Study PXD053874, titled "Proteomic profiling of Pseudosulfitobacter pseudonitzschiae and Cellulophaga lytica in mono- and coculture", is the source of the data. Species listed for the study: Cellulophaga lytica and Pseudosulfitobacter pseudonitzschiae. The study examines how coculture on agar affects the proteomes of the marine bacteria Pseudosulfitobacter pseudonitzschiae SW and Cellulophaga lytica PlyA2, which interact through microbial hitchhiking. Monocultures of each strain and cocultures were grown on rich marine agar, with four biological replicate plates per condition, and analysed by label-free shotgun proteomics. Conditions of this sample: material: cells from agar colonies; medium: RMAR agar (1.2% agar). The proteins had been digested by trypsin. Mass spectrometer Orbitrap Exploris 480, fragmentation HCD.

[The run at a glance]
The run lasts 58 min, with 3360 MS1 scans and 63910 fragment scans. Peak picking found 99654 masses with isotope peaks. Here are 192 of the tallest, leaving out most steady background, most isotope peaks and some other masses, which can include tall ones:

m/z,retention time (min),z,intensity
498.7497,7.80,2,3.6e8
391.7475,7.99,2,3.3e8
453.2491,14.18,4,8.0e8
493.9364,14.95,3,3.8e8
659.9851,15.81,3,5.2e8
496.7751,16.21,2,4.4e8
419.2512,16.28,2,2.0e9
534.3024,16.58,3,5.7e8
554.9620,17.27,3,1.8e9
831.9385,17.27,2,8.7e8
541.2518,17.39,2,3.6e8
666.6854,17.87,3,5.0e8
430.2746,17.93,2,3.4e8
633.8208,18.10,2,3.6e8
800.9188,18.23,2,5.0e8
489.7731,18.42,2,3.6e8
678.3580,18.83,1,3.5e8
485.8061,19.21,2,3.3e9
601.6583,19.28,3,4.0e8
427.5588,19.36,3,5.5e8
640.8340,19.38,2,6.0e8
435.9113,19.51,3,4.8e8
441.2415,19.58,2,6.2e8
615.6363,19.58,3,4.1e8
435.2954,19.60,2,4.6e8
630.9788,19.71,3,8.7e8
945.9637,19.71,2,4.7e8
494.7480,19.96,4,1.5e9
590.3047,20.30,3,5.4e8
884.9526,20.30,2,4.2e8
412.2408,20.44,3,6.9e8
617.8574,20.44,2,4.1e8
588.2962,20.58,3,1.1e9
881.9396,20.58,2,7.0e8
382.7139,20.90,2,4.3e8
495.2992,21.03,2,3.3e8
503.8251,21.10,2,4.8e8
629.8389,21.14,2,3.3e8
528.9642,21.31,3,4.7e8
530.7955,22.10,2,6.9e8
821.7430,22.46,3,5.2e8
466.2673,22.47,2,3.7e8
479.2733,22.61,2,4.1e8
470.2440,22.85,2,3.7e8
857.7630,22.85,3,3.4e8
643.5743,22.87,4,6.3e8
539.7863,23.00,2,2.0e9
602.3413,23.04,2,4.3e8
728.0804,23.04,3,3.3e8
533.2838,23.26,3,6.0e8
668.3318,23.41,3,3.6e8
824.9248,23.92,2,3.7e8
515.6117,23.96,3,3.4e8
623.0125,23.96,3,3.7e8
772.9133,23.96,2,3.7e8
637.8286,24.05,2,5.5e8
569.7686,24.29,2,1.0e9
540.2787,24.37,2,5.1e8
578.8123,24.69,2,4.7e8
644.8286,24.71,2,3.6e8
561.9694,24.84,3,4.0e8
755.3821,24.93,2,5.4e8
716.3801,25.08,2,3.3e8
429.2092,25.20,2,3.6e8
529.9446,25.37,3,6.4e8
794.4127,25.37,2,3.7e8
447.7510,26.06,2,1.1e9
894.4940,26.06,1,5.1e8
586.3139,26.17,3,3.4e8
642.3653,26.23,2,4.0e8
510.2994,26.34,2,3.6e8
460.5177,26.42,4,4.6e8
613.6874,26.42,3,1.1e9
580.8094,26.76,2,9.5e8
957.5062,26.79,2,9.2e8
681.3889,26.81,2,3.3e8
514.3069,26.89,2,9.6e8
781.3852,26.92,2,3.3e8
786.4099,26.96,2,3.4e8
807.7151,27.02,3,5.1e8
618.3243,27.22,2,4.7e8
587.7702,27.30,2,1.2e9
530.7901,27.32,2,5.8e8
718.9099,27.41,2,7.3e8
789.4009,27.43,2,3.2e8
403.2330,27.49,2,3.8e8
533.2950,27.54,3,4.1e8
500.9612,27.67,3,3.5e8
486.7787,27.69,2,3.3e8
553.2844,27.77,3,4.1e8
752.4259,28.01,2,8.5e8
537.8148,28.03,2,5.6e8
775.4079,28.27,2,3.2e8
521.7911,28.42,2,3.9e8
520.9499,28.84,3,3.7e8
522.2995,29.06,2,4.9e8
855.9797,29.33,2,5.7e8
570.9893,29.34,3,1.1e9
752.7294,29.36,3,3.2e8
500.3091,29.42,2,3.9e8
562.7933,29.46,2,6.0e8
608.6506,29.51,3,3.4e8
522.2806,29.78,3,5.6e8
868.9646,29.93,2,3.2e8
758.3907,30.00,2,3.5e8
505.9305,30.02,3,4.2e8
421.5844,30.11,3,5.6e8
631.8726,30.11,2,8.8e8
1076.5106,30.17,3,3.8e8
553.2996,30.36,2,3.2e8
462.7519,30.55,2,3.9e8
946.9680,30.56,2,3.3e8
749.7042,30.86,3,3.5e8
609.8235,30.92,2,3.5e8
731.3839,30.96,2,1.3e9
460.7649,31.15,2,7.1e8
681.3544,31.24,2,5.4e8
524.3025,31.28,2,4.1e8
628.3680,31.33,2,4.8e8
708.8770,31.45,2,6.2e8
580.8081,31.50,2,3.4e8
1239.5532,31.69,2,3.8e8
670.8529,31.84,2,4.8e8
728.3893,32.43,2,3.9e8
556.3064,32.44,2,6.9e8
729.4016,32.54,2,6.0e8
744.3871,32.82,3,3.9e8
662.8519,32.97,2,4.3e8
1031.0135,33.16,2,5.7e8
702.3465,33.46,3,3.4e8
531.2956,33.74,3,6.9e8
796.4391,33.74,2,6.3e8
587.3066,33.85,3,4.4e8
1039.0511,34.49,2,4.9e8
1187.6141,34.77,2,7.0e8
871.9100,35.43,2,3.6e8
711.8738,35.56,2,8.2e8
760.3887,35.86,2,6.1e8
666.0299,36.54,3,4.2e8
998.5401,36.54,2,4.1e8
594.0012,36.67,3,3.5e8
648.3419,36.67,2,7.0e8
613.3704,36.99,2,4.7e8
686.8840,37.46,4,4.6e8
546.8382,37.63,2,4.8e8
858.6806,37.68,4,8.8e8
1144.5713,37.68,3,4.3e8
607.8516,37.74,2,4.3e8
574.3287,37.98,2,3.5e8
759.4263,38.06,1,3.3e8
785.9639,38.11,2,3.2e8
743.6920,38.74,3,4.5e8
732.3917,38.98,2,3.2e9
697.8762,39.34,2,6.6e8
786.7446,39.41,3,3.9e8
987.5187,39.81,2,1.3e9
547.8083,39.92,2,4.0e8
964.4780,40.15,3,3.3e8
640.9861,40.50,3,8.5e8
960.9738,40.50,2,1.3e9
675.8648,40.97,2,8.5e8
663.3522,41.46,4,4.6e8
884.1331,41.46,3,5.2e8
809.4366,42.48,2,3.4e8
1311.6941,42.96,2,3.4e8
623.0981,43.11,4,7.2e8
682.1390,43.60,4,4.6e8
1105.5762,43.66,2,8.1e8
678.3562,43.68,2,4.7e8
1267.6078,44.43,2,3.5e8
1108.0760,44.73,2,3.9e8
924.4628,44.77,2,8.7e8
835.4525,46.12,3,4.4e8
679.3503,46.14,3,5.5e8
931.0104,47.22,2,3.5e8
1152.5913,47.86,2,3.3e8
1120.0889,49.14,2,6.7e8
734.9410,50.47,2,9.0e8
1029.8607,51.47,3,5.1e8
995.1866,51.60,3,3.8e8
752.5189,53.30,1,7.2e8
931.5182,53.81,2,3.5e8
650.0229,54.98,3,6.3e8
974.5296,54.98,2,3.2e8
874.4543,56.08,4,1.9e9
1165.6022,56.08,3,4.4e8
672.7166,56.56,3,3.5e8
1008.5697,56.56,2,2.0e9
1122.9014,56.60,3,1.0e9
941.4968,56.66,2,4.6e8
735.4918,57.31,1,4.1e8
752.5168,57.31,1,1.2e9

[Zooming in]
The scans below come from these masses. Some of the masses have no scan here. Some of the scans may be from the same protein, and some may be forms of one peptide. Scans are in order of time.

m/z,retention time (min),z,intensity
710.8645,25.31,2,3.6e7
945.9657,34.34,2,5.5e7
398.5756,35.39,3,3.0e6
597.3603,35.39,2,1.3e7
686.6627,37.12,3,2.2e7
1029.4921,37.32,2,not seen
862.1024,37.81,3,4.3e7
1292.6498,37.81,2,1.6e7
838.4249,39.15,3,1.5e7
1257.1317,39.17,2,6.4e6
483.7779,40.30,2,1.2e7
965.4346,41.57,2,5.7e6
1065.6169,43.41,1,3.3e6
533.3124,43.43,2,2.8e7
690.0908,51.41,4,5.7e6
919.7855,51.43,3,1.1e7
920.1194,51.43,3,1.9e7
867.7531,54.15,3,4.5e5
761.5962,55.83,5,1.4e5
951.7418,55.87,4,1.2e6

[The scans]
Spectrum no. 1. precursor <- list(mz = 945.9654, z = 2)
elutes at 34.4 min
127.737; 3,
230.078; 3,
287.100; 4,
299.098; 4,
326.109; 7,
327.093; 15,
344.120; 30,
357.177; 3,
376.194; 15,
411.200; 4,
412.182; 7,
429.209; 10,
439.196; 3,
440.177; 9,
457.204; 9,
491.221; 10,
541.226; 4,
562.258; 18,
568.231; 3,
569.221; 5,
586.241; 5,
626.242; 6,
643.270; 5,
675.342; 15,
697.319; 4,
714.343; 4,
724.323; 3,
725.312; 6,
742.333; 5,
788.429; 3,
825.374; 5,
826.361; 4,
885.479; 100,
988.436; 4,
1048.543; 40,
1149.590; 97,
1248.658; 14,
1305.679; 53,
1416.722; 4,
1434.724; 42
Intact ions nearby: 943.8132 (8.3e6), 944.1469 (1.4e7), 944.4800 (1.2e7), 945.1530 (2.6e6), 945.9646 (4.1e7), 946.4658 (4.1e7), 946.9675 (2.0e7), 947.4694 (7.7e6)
Candidate: DNGGIEGVTYPILADSNR
Confidence: very high
Alternatives: -
Ion assignments:
  376.194 y(3)
  491.221 y(4)
  562.258 y(5)
  675.342 y(6)
  788.429 y(7)
  885.479 y(8)
  1048.543 y(9)
  1149.590 y(10)
  1248.658 y(11)
  1305.679 y(12)
  1434.724 y(13)
  230.078 b(2)
  287.100 b(3)
  344.120 b(4)
  457.204 b(5)
  586.241 b(6)
  643.270 b(7)
  742.333 b(8)
  1416.722 y(13)-18
  326.109 b(4)-18
  327.093 b(4)-17
  439.196 b(5)-18
  440.177 b(5)-17
  568.231 b(6)-18
  569.221 b(6)-17
  626.242 b(7)-17
  724.323 b(8)-18
  725.312 b(8)-17
  825.374 b(9)-18
  826.361 b(9)-17
  988.436 b(10)-18
  429.209 a(5)
  714.343 a(8)
  357.177 int. GGIE

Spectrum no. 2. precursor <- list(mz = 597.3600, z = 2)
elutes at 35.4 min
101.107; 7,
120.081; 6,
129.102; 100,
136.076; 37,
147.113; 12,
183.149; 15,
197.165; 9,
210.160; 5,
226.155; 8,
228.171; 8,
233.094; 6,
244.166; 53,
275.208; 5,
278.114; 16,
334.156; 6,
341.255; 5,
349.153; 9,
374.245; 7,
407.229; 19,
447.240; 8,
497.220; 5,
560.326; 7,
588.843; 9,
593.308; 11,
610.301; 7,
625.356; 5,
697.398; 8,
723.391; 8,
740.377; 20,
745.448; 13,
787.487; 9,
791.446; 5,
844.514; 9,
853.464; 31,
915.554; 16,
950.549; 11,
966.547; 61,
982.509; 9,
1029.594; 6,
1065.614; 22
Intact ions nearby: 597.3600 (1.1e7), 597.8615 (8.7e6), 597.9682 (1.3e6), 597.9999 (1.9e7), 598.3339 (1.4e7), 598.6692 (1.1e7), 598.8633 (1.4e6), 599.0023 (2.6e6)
Candidate: KVLLFWYPK
Confidence: very high
Alternatives: -
Ion assignments:
  147.113 y(1)
  244.166 y(2)
  407.229 y(3)
  593.308 y(4)
  740.377 y(5)
  853.464 y(6)
  966.547 y(7)
  1065.614 y(8)
  228.171 b(2)
  341.255 b(3)
  787.487 b(6)
  950.549 b(7)
  129.102 y(1)-18
  226.155 y(2)-18
  210.160 b(2)-18
  1029.594 b(8)-18
  101.107 a(1)
  588.843 p-17(2+)
  334.156 int. FW
  374.245 int. LLF
  447.240 int. LFW
  497.220 int. FWY
  560.326 int. LLFW
  610.301 int. LFWY
  120.081 imm F
  136.076 imm Y

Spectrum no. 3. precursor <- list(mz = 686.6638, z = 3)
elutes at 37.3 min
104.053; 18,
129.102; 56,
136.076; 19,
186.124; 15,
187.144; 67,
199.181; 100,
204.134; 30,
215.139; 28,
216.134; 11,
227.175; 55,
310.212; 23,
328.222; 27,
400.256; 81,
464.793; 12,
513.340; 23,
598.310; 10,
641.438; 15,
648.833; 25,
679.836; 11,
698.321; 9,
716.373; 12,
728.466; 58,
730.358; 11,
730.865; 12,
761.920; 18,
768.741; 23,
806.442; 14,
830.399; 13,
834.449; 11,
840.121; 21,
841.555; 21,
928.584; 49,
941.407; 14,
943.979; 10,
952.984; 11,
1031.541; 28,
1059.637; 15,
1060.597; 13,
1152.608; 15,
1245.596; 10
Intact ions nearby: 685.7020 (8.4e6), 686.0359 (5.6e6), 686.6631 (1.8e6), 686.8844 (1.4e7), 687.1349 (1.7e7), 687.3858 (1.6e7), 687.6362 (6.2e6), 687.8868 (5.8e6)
Candidate: KFPDLTVNAMNEMGDTFK
Confidence: low
Alternatives: -
Ion assignments:
  698.321 y(6)
  941.407 y(8)
  129.102 y(1)-18
  104.053 imm M
Further peaks fit a co-eluting peptide: ILTLGGKPLHTFEDYMSISKLPVGK, charge 4, m/z 686.88; its peaks: y(2) 204.134, b(2) 227.175, b(3) 328.222, y(4) 400.256, y(5) 513.340, y(6) 641.438, y(7) 728.466, y(8) 841.555, y(9) 928.584

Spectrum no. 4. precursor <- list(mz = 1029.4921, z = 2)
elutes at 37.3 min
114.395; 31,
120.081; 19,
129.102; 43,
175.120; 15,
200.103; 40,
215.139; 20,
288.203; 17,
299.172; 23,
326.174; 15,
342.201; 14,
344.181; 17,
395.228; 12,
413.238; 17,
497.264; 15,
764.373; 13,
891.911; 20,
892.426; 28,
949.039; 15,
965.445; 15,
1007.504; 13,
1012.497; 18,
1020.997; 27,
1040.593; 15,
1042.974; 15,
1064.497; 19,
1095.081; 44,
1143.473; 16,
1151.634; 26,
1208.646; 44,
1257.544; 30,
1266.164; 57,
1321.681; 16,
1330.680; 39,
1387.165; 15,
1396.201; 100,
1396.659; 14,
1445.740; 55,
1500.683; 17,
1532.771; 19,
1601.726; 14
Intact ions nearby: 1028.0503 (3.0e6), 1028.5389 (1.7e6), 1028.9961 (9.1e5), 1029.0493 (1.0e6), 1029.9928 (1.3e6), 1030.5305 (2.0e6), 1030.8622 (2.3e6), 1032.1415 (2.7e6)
Candidate: KFPDLTVNAMNEMGDTFK
Confidence: high
Alternatives: -
Ion assignments:
  395.228 y(3)
  1143.473 y(10)
  1257.544 y(11)
  891.911 y(16)(2+)
  965.445 y(17)(2+)
  129.102 y(1)-18
  1020.997 p-17(2+)
  120.081 imm F

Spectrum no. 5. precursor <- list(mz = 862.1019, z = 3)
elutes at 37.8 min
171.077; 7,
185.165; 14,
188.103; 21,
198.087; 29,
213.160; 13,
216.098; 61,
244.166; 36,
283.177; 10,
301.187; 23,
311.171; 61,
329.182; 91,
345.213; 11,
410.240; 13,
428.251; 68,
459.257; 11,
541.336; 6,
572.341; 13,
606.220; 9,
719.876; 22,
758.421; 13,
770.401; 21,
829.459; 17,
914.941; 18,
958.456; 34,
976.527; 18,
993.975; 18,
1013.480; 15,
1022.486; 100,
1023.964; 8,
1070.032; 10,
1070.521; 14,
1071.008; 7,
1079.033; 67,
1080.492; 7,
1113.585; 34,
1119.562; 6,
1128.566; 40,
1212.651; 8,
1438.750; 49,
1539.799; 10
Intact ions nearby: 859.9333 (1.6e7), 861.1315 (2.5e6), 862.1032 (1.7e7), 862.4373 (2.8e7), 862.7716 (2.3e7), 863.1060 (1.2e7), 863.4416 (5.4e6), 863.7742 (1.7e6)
Candidate: NTIVIGASC[+71.0371]DTPEVHFAWLNTPK
Confidence: high
Alternatives: -
Ion assignments:
  244.166 y(2)
  345.213 y(3)
  459.257 y(4)
  572.341 y(5)
  758.421 y(6)
  829.459 y(7)
  976.527 y(8)
  1113.585 y(9)
  1212.651 y(10)
  1438.750 y(12)
  719.876 y(12)(2+)
  1539.799 y(13)
  770.401 y(13)(2+)
  914.941 y(15)(2+)
  958.456 y(16)(2+)
  993.975 y(17)(2+)
  1022.486 y(18)(2+)
  1079.033 y(19)(2+)
  1128.566 y(20)(2+)
  216.098 b(2)
  329.182 b(3)
  428.251 b(4)
  541.336 b(5)
  1013.480 y(18)-18(2+)
  1070.521 y(19)-17(2+)
  1119.562 y(20)-18(2+)
  198.087 b(2)-18
  311.171 b(3)-18
  410.240 b(4)-18
  188.103 a(2)
  301.187 a(3)
  185.165 int. IV-28
  213.160 int. IV

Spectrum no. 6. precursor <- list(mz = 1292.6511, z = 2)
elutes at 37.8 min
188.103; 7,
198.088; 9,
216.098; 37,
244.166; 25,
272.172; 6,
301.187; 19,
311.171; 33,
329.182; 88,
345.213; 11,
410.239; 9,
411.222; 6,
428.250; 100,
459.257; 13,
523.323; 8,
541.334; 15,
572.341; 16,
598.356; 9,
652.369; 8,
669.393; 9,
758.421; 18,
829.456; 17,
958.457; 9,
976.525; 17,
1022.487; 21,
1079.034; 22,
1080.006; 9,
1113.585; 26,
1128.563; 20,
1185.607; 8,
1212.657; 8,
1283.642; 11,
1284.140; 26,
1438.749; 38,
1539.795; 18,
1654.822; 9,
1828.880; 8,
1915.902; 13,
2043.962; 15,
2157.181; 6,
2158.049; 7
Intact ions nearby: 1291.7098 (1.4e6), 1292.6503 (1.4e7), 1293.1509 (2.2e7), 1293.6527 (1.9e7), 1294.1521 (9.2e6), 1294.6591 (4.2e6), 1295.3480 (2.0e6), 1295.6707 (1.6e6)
Same neutral mass as scan 5, at another charge and at about the same time. The peaks in common include that scan's y(9), y(10), y(12), y(13), y(16)(2+), y(18)(2+), y(19)(2+) and y(20)(2+).
Candidate: NTIVIGASC[+71.0371]DTPEVHFAWLNTPK
Confidence: high
Alternatives: -
Ion assignments:
  244.166 y(2)
  345.213 y(3)
  459.257 y(4)
  572.341 y(5)
  758.421 y(6)
  829.456 y(7)
  976.525 y(8)
  1113.585 y(9)
  1212.657 y(10)
  1438.749 y(12)
  1539.795 y(13)
  1654.822 y(14)
  1828.880 y(15)
  1915.902 y(16)
  958.457 y(16)(2+)
  2043.962 y(18)
  1022.487 y(18)(2+)
  1079.034 y(19)(2+)
  1128.563 y(20)(2+)
  216.098 b(2)
  329.182 b(3)
  428.250 b(4)
  541.334 b(5)
  598.356 b(6)
  669.393 b(7)
  198.088 b(2)-18
  311.171 b(3)-18
  410.239 b(4)-18
  411.222 b(4)-17
  523.323 b(5)-18
  652.369 b(7)-17
  188.103 a(2)
  301.187 a(3)
  1283.642 p-18(2+)
  1284.140 p-17(2+)

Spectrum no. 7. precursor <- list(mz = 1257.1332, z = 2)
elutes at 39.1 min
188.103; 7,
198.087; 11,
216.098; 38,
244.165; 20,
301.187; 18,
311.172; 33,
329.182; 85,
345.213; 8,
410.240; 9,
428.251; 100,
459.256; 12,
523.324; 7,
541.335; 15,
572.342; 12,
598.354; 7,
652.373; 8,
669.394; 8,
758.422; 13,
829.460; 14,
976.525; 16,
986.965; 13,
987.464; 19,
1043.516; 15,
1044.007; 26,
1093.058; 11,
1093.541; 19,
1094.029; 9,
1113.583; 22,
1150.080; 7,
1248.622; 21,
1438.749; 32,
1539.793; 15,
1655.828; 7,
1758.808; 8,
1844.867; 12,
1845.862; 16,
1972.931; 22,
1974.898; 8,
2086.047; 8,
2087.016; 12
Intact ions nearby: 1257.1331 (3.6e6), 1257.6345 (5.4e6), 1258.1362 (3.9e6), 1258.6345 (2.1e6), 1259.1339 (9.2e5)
Against scan 5, the neutral mass is about 71.03 Da lighter. The peaks in common include scan 5's y(4), y(5), y(6), y(7), y(8), y(9), y(12) and y(13). Moved by the same mass, divided by the ion's charge: scan 5's y(18)(2+) to 986.965, y(19)(2+) to 1043.516.
Candidate: NTIVIGASCDTPEVHFAWLNTPK
Confidence: high
Alternatives: -
Ion assignments:
  244.165 y(2)
  345.213 y(3)
  459.256 y(4)
  572.342 y(5)
  758.422 y(6)
  829.460 y(7)
  976.525 y(8)
  1113.583 y(9)
  1438.749 y(12)
  1539.793 y(13)
  1844.867 y(16)
  1972.931 y(18)
  986.965 y(18)(2+)
  1043.516 y(19)(2+)
  216.098 b(2)
  329.182 b(3)
  428.251 b(4)
  541.335 b(5)
  598.354 b(6)
  669.394 b(7)
  198.087 b(2)-18
  311.172 b(3)-18
  410.240 b(4)-18
  523.324 b(5)-18
  652.373 b(7)-17
  188.103 a(2)
  301.187 a(3)
  1248.622 p-17(2+)
  987.464 y(18)(2+) 13C
  1845.862 y(16) 13C

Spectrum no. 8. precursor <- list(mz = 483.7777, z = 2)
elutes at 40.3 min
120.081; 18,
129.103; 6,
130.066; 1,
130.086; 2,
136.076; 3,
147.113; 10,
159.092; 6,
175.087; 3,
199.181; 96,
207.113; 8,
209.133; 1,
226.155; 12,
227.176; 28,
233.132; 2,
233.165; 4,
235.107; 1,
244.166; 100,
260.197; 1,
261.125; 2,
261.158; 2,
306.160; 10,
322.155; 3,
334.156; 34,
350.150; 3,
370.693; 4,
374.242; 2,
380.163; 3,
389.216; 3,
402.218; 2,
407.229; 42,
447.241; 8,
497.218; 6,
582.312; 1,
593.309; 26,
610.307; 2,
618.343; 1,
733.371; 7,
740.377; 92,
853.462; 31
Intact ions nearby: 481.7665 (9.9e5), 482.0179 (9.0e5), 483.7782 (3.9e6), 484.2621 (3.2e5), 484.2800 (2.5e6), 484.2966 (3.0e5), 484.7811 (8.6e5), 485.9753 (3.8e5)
Against scan 2, the neutral mass is about 227.16 Da lighter. Shared peaks include that scan's y(1), y(2), y(3), y(4), y(5) and y(6).
Candidate: LLFWYPK
Confidence: very high
Alternatives: -
Ion assignments:
  147.113 y(1)
  244.166 y(2)
  407.229 y(3)
  593.309 y(4)
  740.377 y(5)
  370.693 y(5)(2+)
  853.462 y(6)
  227.176 b(2)
  374.242 b(3)
  129.103 y(1)-18
  130.086 y(1)-17
  226.155 y(2)-18
  389.216 y(3)-18
  199.181 a(2)
  233.165 int. LF-28
  261.125 int. YP
  261.158 int. LF
  306.160 int. FW-28
  322.155 int. WY-28
  334.156 int. FW
  350.150 int. WY
  447.241 int. LFW
  497.218 int. FWY
  610.307 int. LFWY
  120.081 imm F
  136.076 imm Y
  159.092 imm W

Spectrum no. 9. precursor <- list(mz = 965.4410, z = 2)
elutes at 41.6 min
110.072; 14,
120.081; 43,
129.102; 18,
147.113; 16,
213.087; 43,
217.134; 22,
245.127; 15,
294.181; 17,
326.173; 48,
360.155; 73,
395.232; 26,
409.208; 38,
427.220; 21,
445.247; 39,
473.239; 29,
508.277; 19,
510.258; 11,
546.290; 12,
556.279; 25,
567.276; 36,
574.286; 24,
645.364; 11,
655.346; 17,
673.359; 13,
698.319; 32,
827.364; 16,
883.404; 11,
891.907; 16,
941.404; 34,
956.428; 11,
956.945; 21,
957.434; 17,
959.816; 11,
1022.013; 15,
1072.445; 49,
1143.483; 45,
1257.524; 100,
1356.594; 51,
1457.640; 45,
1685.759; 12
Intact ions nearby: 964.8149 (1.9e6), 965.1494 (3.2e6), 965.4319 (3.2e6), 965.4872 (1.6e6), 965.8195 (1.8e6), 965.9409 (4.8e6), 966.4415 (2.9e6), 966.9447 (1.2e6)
Relative to scan 4, this peptide measures about 128.10 Da lighter. Recurring here: that scan's y(3), y(10), y(11) and y(16)(2+).
Candidate: FPDLTVNAMNEMGDTFK
Confidence: very high
Alternatives: -
Ion assignments:
  147.113 y(1)
  294.181 y(2)
  395.232 y(3)
  510.258 y(4)
  567.276 y(5)
  698.319 y(6)
  827.364 y(7)
  941.404 y(8)
  1072.445 y(9)
  1143.483 y(10)
  1257.524 y(11)
  1356.594 y(12)
  1457.640 y(13)
  1685.759 y(15)
  891.907 y(16)(2+)
  245.127 b(2)
  360.155 b(3)
  473.239 b(4)
  574.286 b(5)
  673.359 b(6)
  129.102 y(1)-18
  883.404 y(16)-17(2+)
  556.279 b(5)-18
  655.346 b(6)-18
  217.134 a(2)
  445.247 a(4)
  546.290 a(5)
  645.364 a(6)
  956.428 p-18(2+)
  213.087 int. PD
  326.173 int. PDL
  427.220 int. PDLT
  120.081 imm F

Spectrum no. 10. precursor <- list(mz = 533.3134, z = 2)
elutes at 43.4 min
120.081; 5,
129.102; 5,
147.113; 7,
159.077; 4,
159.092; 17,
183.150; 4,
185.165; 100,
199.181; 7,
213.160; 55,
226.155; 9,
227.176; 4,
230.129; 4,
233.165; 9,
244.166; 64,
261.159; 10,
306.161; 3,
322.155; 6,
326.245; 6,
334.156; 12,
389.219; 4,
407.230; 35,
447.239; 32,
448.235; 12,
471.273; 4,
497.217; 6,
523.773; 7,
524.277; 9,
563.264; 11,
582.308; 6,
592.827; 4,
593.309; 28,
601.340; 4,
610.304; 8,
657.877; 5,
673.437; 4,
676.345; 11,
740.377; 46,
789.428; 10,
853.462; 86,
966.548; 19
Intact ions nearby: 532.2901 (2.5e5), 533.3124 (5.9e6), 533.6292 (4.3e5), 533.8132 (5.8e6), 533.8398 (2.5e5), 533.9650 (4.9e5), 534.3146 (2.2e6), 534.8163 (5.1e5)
Relative to scan 8, the neutral mass is about 99.07 Da heavier. Recurring here: that scan's y(1), y(2), y(3), y(4), y(5) and y(6). Moved by the same mass: that scan's b(2) to 326.245 (b(3) here).
Candidate: VLLFWYPK
Confidence: very high
Alternatives: -
Ion assignments:
  147.113 y(1)
  244.166 y(2)
  407.230 y(3)
  593.309 y(4)
  740.377 y(5)
  853.462 y(6)
  966.548 y(7)
  213.160 b(2)
  326.245 b(3)
  129.102 y(1)-18
  226.155 y(2)-18
  389.219 y(3)-18
  185.165 a(2)
  199.181 int. LL-28
  227.176 int. LL
  233.165 int. LF-28
  261.159 int. LF
  306.161 int. FW-28
  334.156 int. FW
  447.239 int. LFW
  497.217 int. FWY
  610.304 int. LFWY
  120.081 imm F
  159.092 imm W

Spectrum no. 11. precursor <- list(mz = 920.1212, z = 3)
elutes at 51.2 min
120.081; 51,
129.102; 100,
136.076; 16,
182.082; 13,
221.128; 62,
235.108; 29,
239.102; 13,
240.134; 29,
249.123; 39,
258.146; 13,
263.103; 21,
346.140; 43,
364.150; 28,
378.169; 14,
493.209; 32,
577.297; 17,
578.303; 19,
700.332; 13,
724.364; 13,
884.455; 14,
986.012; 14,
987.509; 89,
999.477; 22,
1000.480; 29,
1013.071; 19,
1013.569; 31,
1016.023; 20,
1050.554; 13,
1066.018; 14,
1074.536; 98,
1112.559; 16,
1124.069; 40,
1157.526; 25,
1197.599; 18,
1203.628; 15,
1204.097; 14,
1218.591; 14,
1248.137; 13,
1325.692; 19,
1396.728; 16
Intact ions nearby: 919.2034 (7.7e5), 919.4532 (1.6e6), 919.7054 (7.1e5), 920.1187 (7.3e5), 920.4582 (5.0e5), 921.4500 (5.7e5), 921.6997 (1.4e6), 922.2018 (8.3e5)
Candidate: DFTFVC[+71.0371]PTELHAFQSALAEFEKR picked at isotope +1
Confidence: high
Alternatives: -
Ion assignments:
  1050.554 y(9)
  1325.692 y(11)
  1396.728 y(12)
  987.509 y(17)(2+)
  1074.536 y(18)(2+)
  1124.069 y(19)(2+)
  1197.599 y(20)(2+)
  1248.137 y(21)(2+)
  263.103 b(2)
  364.150 b(3)
  1066.018 y(18)-17(2+)
  346.140 b(3)-18
  493.209 b(4)-18
  235.108 a(2)
  221.128 int. FT-28
  240.134 int. EK-18
  249.123 int. FT
  258.146 int. EK
  120.081 imm F

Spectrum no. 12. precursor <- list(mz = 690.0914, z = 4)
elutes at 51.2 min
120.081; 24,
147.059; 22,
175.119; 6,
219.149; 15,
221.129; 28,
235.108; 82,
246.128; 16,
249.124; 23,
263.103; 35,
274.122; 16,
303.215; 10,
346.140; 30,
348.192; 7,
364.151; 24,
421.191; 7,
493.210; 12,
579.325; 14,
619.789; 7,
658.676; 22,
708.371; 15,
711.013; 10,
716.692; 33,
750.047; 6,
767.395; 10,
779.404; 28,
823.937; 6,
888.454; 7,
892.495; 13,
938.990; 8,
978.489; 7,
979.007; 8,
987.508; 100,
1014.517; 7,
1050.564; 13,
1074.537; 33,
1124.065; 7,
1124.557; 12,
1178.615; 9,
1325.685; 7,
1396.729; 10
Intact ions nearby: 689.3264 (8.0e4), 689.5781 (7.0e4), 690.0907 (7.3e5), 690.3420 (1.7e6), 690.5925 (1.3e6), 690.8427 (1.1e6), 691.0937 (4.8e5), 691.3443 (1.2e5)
Candidate: DFTFVC[+71.0371]PTELHAFQSALAEFEKR
Confidence: high
Alternatives: -
Ion assignments:
  175.119 y(1)
  303.215 y(2)
  579.325 y(4)
  708.371 y(5)
  779.404 y(6)
  892.495 y(7)
  1050.564 y(9)
  1178.615 y(10)
  1325.685 y(11)
  1396.729 y(12)
  767.395 y(13)(2+)
  823.937 y(14)(2+)
  888.454 y(15)(2+)
  938.990 y(16)(2+)
  987.508 y(17)(2+)
  658.676 y(17)(3+)
  1074.537 y(18)(2+)
  716.692 y(18)(3+)
  1124.065 y(19)(2+)
  263.103 b(2)
  364.151 b(3)
  979.007 y(17)-17(2+)
  346.140 b(3)-18
  493.210 b(4)-18
  235.108 a(2)
  221.129 int. FT-28
  246.128 int. VC[+71.0371]-28
  249.124 int. FT
  274.122 int. VC[+71.0371]
  348.192 int. TFV
  421.191 int. FVC[+71.0371]
  120.081 imm F

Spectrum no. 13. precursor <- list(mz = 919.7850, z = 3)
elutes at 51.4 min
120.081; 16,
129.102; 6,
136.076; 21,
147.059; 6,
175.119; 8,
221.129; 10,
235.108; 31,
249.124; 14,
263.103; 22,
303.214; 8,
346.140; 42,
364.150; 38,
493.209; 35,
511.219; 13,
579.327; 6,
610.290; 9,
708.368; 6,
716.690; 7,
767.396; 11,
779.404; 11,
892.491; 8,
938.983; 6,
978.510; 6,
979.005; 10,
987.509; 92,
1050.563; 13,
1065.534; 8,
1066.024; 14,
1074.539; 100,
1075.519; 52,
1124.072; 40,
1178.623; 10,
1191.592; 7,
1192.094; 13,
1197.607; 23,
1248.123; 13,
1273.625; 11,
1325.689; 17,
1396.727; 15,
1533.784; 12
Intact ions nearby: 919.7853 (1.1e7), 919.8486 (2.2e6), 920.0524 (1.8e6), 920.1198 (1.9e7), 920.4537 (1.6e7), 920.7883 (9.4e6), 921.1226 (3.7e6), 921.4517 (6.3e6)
The same neutral mass as scan 12, in a different charge state and at about the same time. Recurring here: that scan's y(10), y(11), y(12), y(13)(2+), y(16)(2+), y(17)(2+), y(18)(2+) and y(19)(2+).
Candidate: DFTFVC[+71.0371]PTELHAFQSALAEFEKR
Confidence: high
Alternatives: -
Ion assignments:
  175.119 y(1)
  303.214 y(2)
  579.327 y(4)
  708.368 y(5)
  779.404 y(6)
  892.491 y(7)
  1050.563 y(9)
  1178.623 y(10)
  1325.689 y(11)
  1396.727 y(12)
  1533.784 y(13)
  767.396 y(13)(2+)
  938.983 y(16)(2+)
  987.509 y(17)(2+)
  1074.539 y(18)(2+)
  1124.072 y(19)(2+)
  1197.607 y(20)(2+)
  1248.123 y(21)(2+)
  263.103 b(2)
  364.150 b(3)
  511.219 b(4)
  610.290 b(5)
  978.510 y(17)-18(2+)
  979.005 y(17)-17(2+)
  1065.534 y(18)-18(2+)
  1066.024 y(18)-17(2+)
  346.140 b(3)-18
  493.209 b(4)-18
  235.108 a(2)
  221.129 int. FT-28
  249.124 int. FT
  120.081 imm F

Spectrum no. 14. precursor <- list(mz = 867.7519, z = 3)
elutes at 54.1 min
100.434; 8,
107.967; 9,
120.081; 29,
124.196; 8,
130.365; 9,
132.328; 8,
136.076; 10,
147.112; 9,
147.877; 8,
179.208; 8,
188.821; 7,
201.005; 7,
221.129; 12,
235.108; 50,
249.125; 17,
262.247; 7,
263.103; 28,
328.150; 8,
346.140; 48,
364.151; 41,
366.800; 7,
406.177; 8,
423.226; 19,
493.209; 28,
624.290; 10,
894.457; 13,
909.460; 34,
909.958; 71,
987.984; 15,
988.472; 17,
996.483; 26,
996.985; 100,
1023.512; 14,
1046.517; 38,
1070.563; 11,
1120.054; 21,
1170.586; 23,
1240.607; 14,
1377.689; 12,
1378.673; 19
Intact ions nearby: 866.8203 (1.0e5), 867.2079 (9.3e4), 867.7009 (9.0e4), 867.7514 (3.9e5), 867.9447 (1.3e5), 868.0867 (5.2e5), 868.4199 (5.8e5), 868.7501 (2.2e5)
Compared with scan 13, the neutral mass is about 156.10 Da lighter. Recurring here: that scan's b(2) and b(3). Moved by the same mass, divided by the ion's charge: that scan's y(2) to 147.112 (y(1) here), y(4) to 423.226 (y(3) here), y(9) to 894.457 (y(8) here), y(13) to 1377.689 (y(12) here), y(17)(2+) to 909.460 (y(16)(2+) here).
Candidate: DFTFVC[+71.0371]PTELHAFQSALAEFEK
Confidence: high
Alternatives: -
Ion assignments:
  147.112 y(1)
  423.226 y(3)
  894.457 y(8)
  1377.689 y(12)
  909.460 y(16)(2+)
  996.483 y(17)(2+)
  263.103 b(2)
  364.151 b(3)
  346.140 b(3)-18
  493.209 b(4)-18
  235.108 a(2)
  221.129 int. FT-28
  249.125 int. FT
  328.150 int. PTE
  120.081 imm F
  909.958 y(16)(2+) 13C

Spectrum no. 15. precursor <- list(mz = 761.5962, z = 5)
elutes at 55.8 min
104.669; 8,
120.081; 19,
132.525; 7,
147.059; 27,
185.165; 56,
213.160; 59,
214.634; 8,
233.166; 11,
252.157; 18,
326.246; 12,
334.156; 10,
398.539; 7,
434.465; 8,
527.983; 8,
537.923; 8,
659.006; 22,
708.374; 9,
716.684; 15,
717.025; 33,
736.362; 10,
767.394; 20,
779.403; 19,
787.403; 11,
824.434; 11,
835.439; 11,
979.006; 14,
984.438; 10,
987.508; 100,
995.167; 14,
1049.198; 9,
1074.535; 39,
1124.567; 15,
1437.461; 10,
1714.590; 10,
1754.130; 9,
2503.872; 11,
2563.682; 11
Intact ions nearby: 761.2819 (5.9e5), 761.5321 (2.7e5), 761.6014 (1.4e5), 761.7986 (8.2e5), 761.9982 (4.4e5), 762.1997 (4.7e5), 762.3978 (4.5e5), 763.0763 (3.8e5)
Against scan 12, the neutral mass is about 1046.61 Da heavier. Recurring here: that scan's y(5), y(6), y(13)(2+), y(17)(2+), y(18)(2+) and y(18)(3+).
Candidate: VLLFWYPKDFTFVC[+71.0371]PTELHAFQSALAEFEKR
Confidence: high
Alternatives: -
Ion assignments:
  708.374 y(5)
  779.403 y(6)
  767.394 y(13)(2+)
  987.508 y(17)(2+)
  1074.535 y(18)(2+)
  716.684 y(18)(3+)
  1049.198 y(26)(3+)
  213.160 b(2)
  326.246 b(3)
  979.006 y(17)-17(2+)
  185.165 a(2)
  334.156 int. FW
  120.081 imm F

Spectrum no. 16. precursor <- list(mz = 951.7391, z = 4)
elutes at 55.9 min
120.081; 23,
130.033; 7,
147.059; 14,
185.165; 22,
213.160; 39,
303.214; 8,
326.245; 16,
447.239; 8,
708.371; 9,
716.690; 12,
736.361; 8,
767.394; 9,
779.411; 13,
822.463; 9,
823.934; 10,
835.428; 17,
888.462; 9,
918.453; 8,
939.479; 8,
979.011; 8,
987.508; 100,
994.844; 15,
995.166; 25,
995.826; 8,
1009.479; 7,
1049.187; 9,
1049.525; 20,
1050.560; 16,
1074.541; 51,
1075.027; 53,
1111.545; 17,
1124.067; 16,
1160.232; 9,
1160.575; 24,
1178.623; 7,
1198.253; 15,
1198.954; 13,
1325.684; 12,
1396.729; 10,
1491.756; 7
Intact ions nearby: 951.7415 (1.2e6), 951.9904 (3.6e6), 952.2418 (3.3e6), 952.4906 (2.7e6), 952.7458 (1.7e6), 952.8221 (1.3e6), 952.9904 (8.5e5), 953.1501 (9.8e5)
The same neutral mass as scan 15, at another charge and at about the same time. The peaks in common include that scan's b(3), y(5), y(6), y(13)(2+), y(17)(2+), y(18)(2+), y(18)(3+) and y(26)(3+).
Candidate: VLLFWYPKDFTFVC[+71.0371]PTELHAFQSALAEFEKR
Confidence: high
Alternatives: -
Ion assignments:
  303.214 y(2)
  708.371 y(5)
  779.411 y(6)
  1050.560 y(9)
  1178.623 y(10)
  1325.684 y(11)
  1396.729 y(12)
  767.394 y(13)(2+)
  823.934 y(14)(2+)
  888.462 y(15)(2+)
  987.508 y(17)(2+)
  1074.541 y(18)(2+)
  716.690 y(18)(3+)
  1124.067 y(19)(2+)
  1491.756 y(25)(2+)
  994.844 y(25)(3+)
  1049.187 y(26)(3+)
  1160.232 y(28)(3+)
  213.160 b(2)
  326.245 b(3)
  822.463 b(6)
  979.011 y(17)-17(2+)
  185.165 a(2)
  447.239 int. LFW
  120.081 imm F
  1049.525 y(26)(3+) 13C
  1160.575 y(28)(3+) 13C

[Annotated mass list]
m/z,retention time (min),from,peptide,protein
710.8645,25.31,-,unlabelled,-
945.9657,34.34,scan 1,DNGGIEGVTYPILADSNR,Thioredoxin peroxidase (F0RCW2)
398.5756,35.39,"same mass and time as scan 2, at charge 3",KVLLFWYPK,Thioredoxin peroxidase (F0RCW2)
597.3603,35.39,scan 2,KVLLFWYPK,Thioredoxin peroxidase (F0RCW2)
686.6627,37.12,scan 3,KFPDLTVNAMNEMGDTFK (uncertain),"Thioredoxin peroxidase (F0RCW2), if the peptide is right"
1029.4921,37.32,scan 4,KFPDLTVNAMNEMGDTFK,Thioredoxin peroxidase (F0RCW2)
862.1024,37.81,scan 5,NTIVIGASC[+71.0371]DTPEVHFAWLNTPK,Thioredoxin peroxidase (F0RCW2)
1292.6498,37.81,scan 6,NTIVIGASC[+71.0371]DTPEVHFAWLNTPK,Thioredoxin peroxidase (F0RCW2)
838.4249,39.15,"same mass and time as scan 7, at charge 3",NTIVIGASCDTPEVHFAWLNTPK,Thioredoxin peroxidase (F0RCW2)
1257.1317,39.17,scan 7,NTIVIGASCDTPEVHFAWLNTPK,Thioredoxin peroxidase (F0RCW2)
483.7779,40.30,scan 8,LLFWYPK,Thioredoxin peroxidase (F0RCW2)
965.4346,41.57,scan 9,FPDLTVNAMNEMGDTFK,Thioredoxin peroxidase (F0RCW2)
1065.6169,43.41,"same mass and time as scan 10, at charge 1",VLLFWYPK,Thioredoxin peroxidase (F0RCW2)
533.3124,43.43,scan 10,VLLFWYPK,Thioredoxin peroxidase (F0RCW2)
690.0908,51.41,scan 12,DFTFVC[+71.0371]PTELHAFQSALAEFEKR,Thioredoxin peroxidase (F0RCW2)
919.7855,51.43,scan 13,DFTFVC[+71.0371]PTELHAFQSALAEFEKR,Thioredoxin peroxidase (F0RCW2)
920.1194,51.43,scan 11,DFTFVC[+71.0371]PTELHAFQSALAEFEKR picked at isotope +1,Thioredoxin peroxidase (F0RCW2)
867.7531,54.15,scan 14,DFTFVC[+71.0371]PTELHAFQSALAEFEK,Thioredoxin peroxidase (F0RCW2)
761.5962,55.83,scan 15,VLLFWYPKDFTFVC[+71.0371]PTELHAFQSALAEFEKR,Thioredoxin peroxidase (F0RCW2)
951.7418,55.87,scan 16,VLLFWYPKDFTFVC[+71.0371]PTELHAFQSALAEFEKR,Thioredoxin peroxidase (F0RCW2)

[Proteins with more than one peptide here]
- Scans 1, 2, 4, 5, 6, 7, 8, 9, 10, 11, 12, 13, 14, 15 and 16: 10 peptides of Thioredoxin peroxidase (Celly_3027, F0RCW2). These scans cover residues 7-24 and 37-109 of its 214 residues. Scan 3 may belong here too.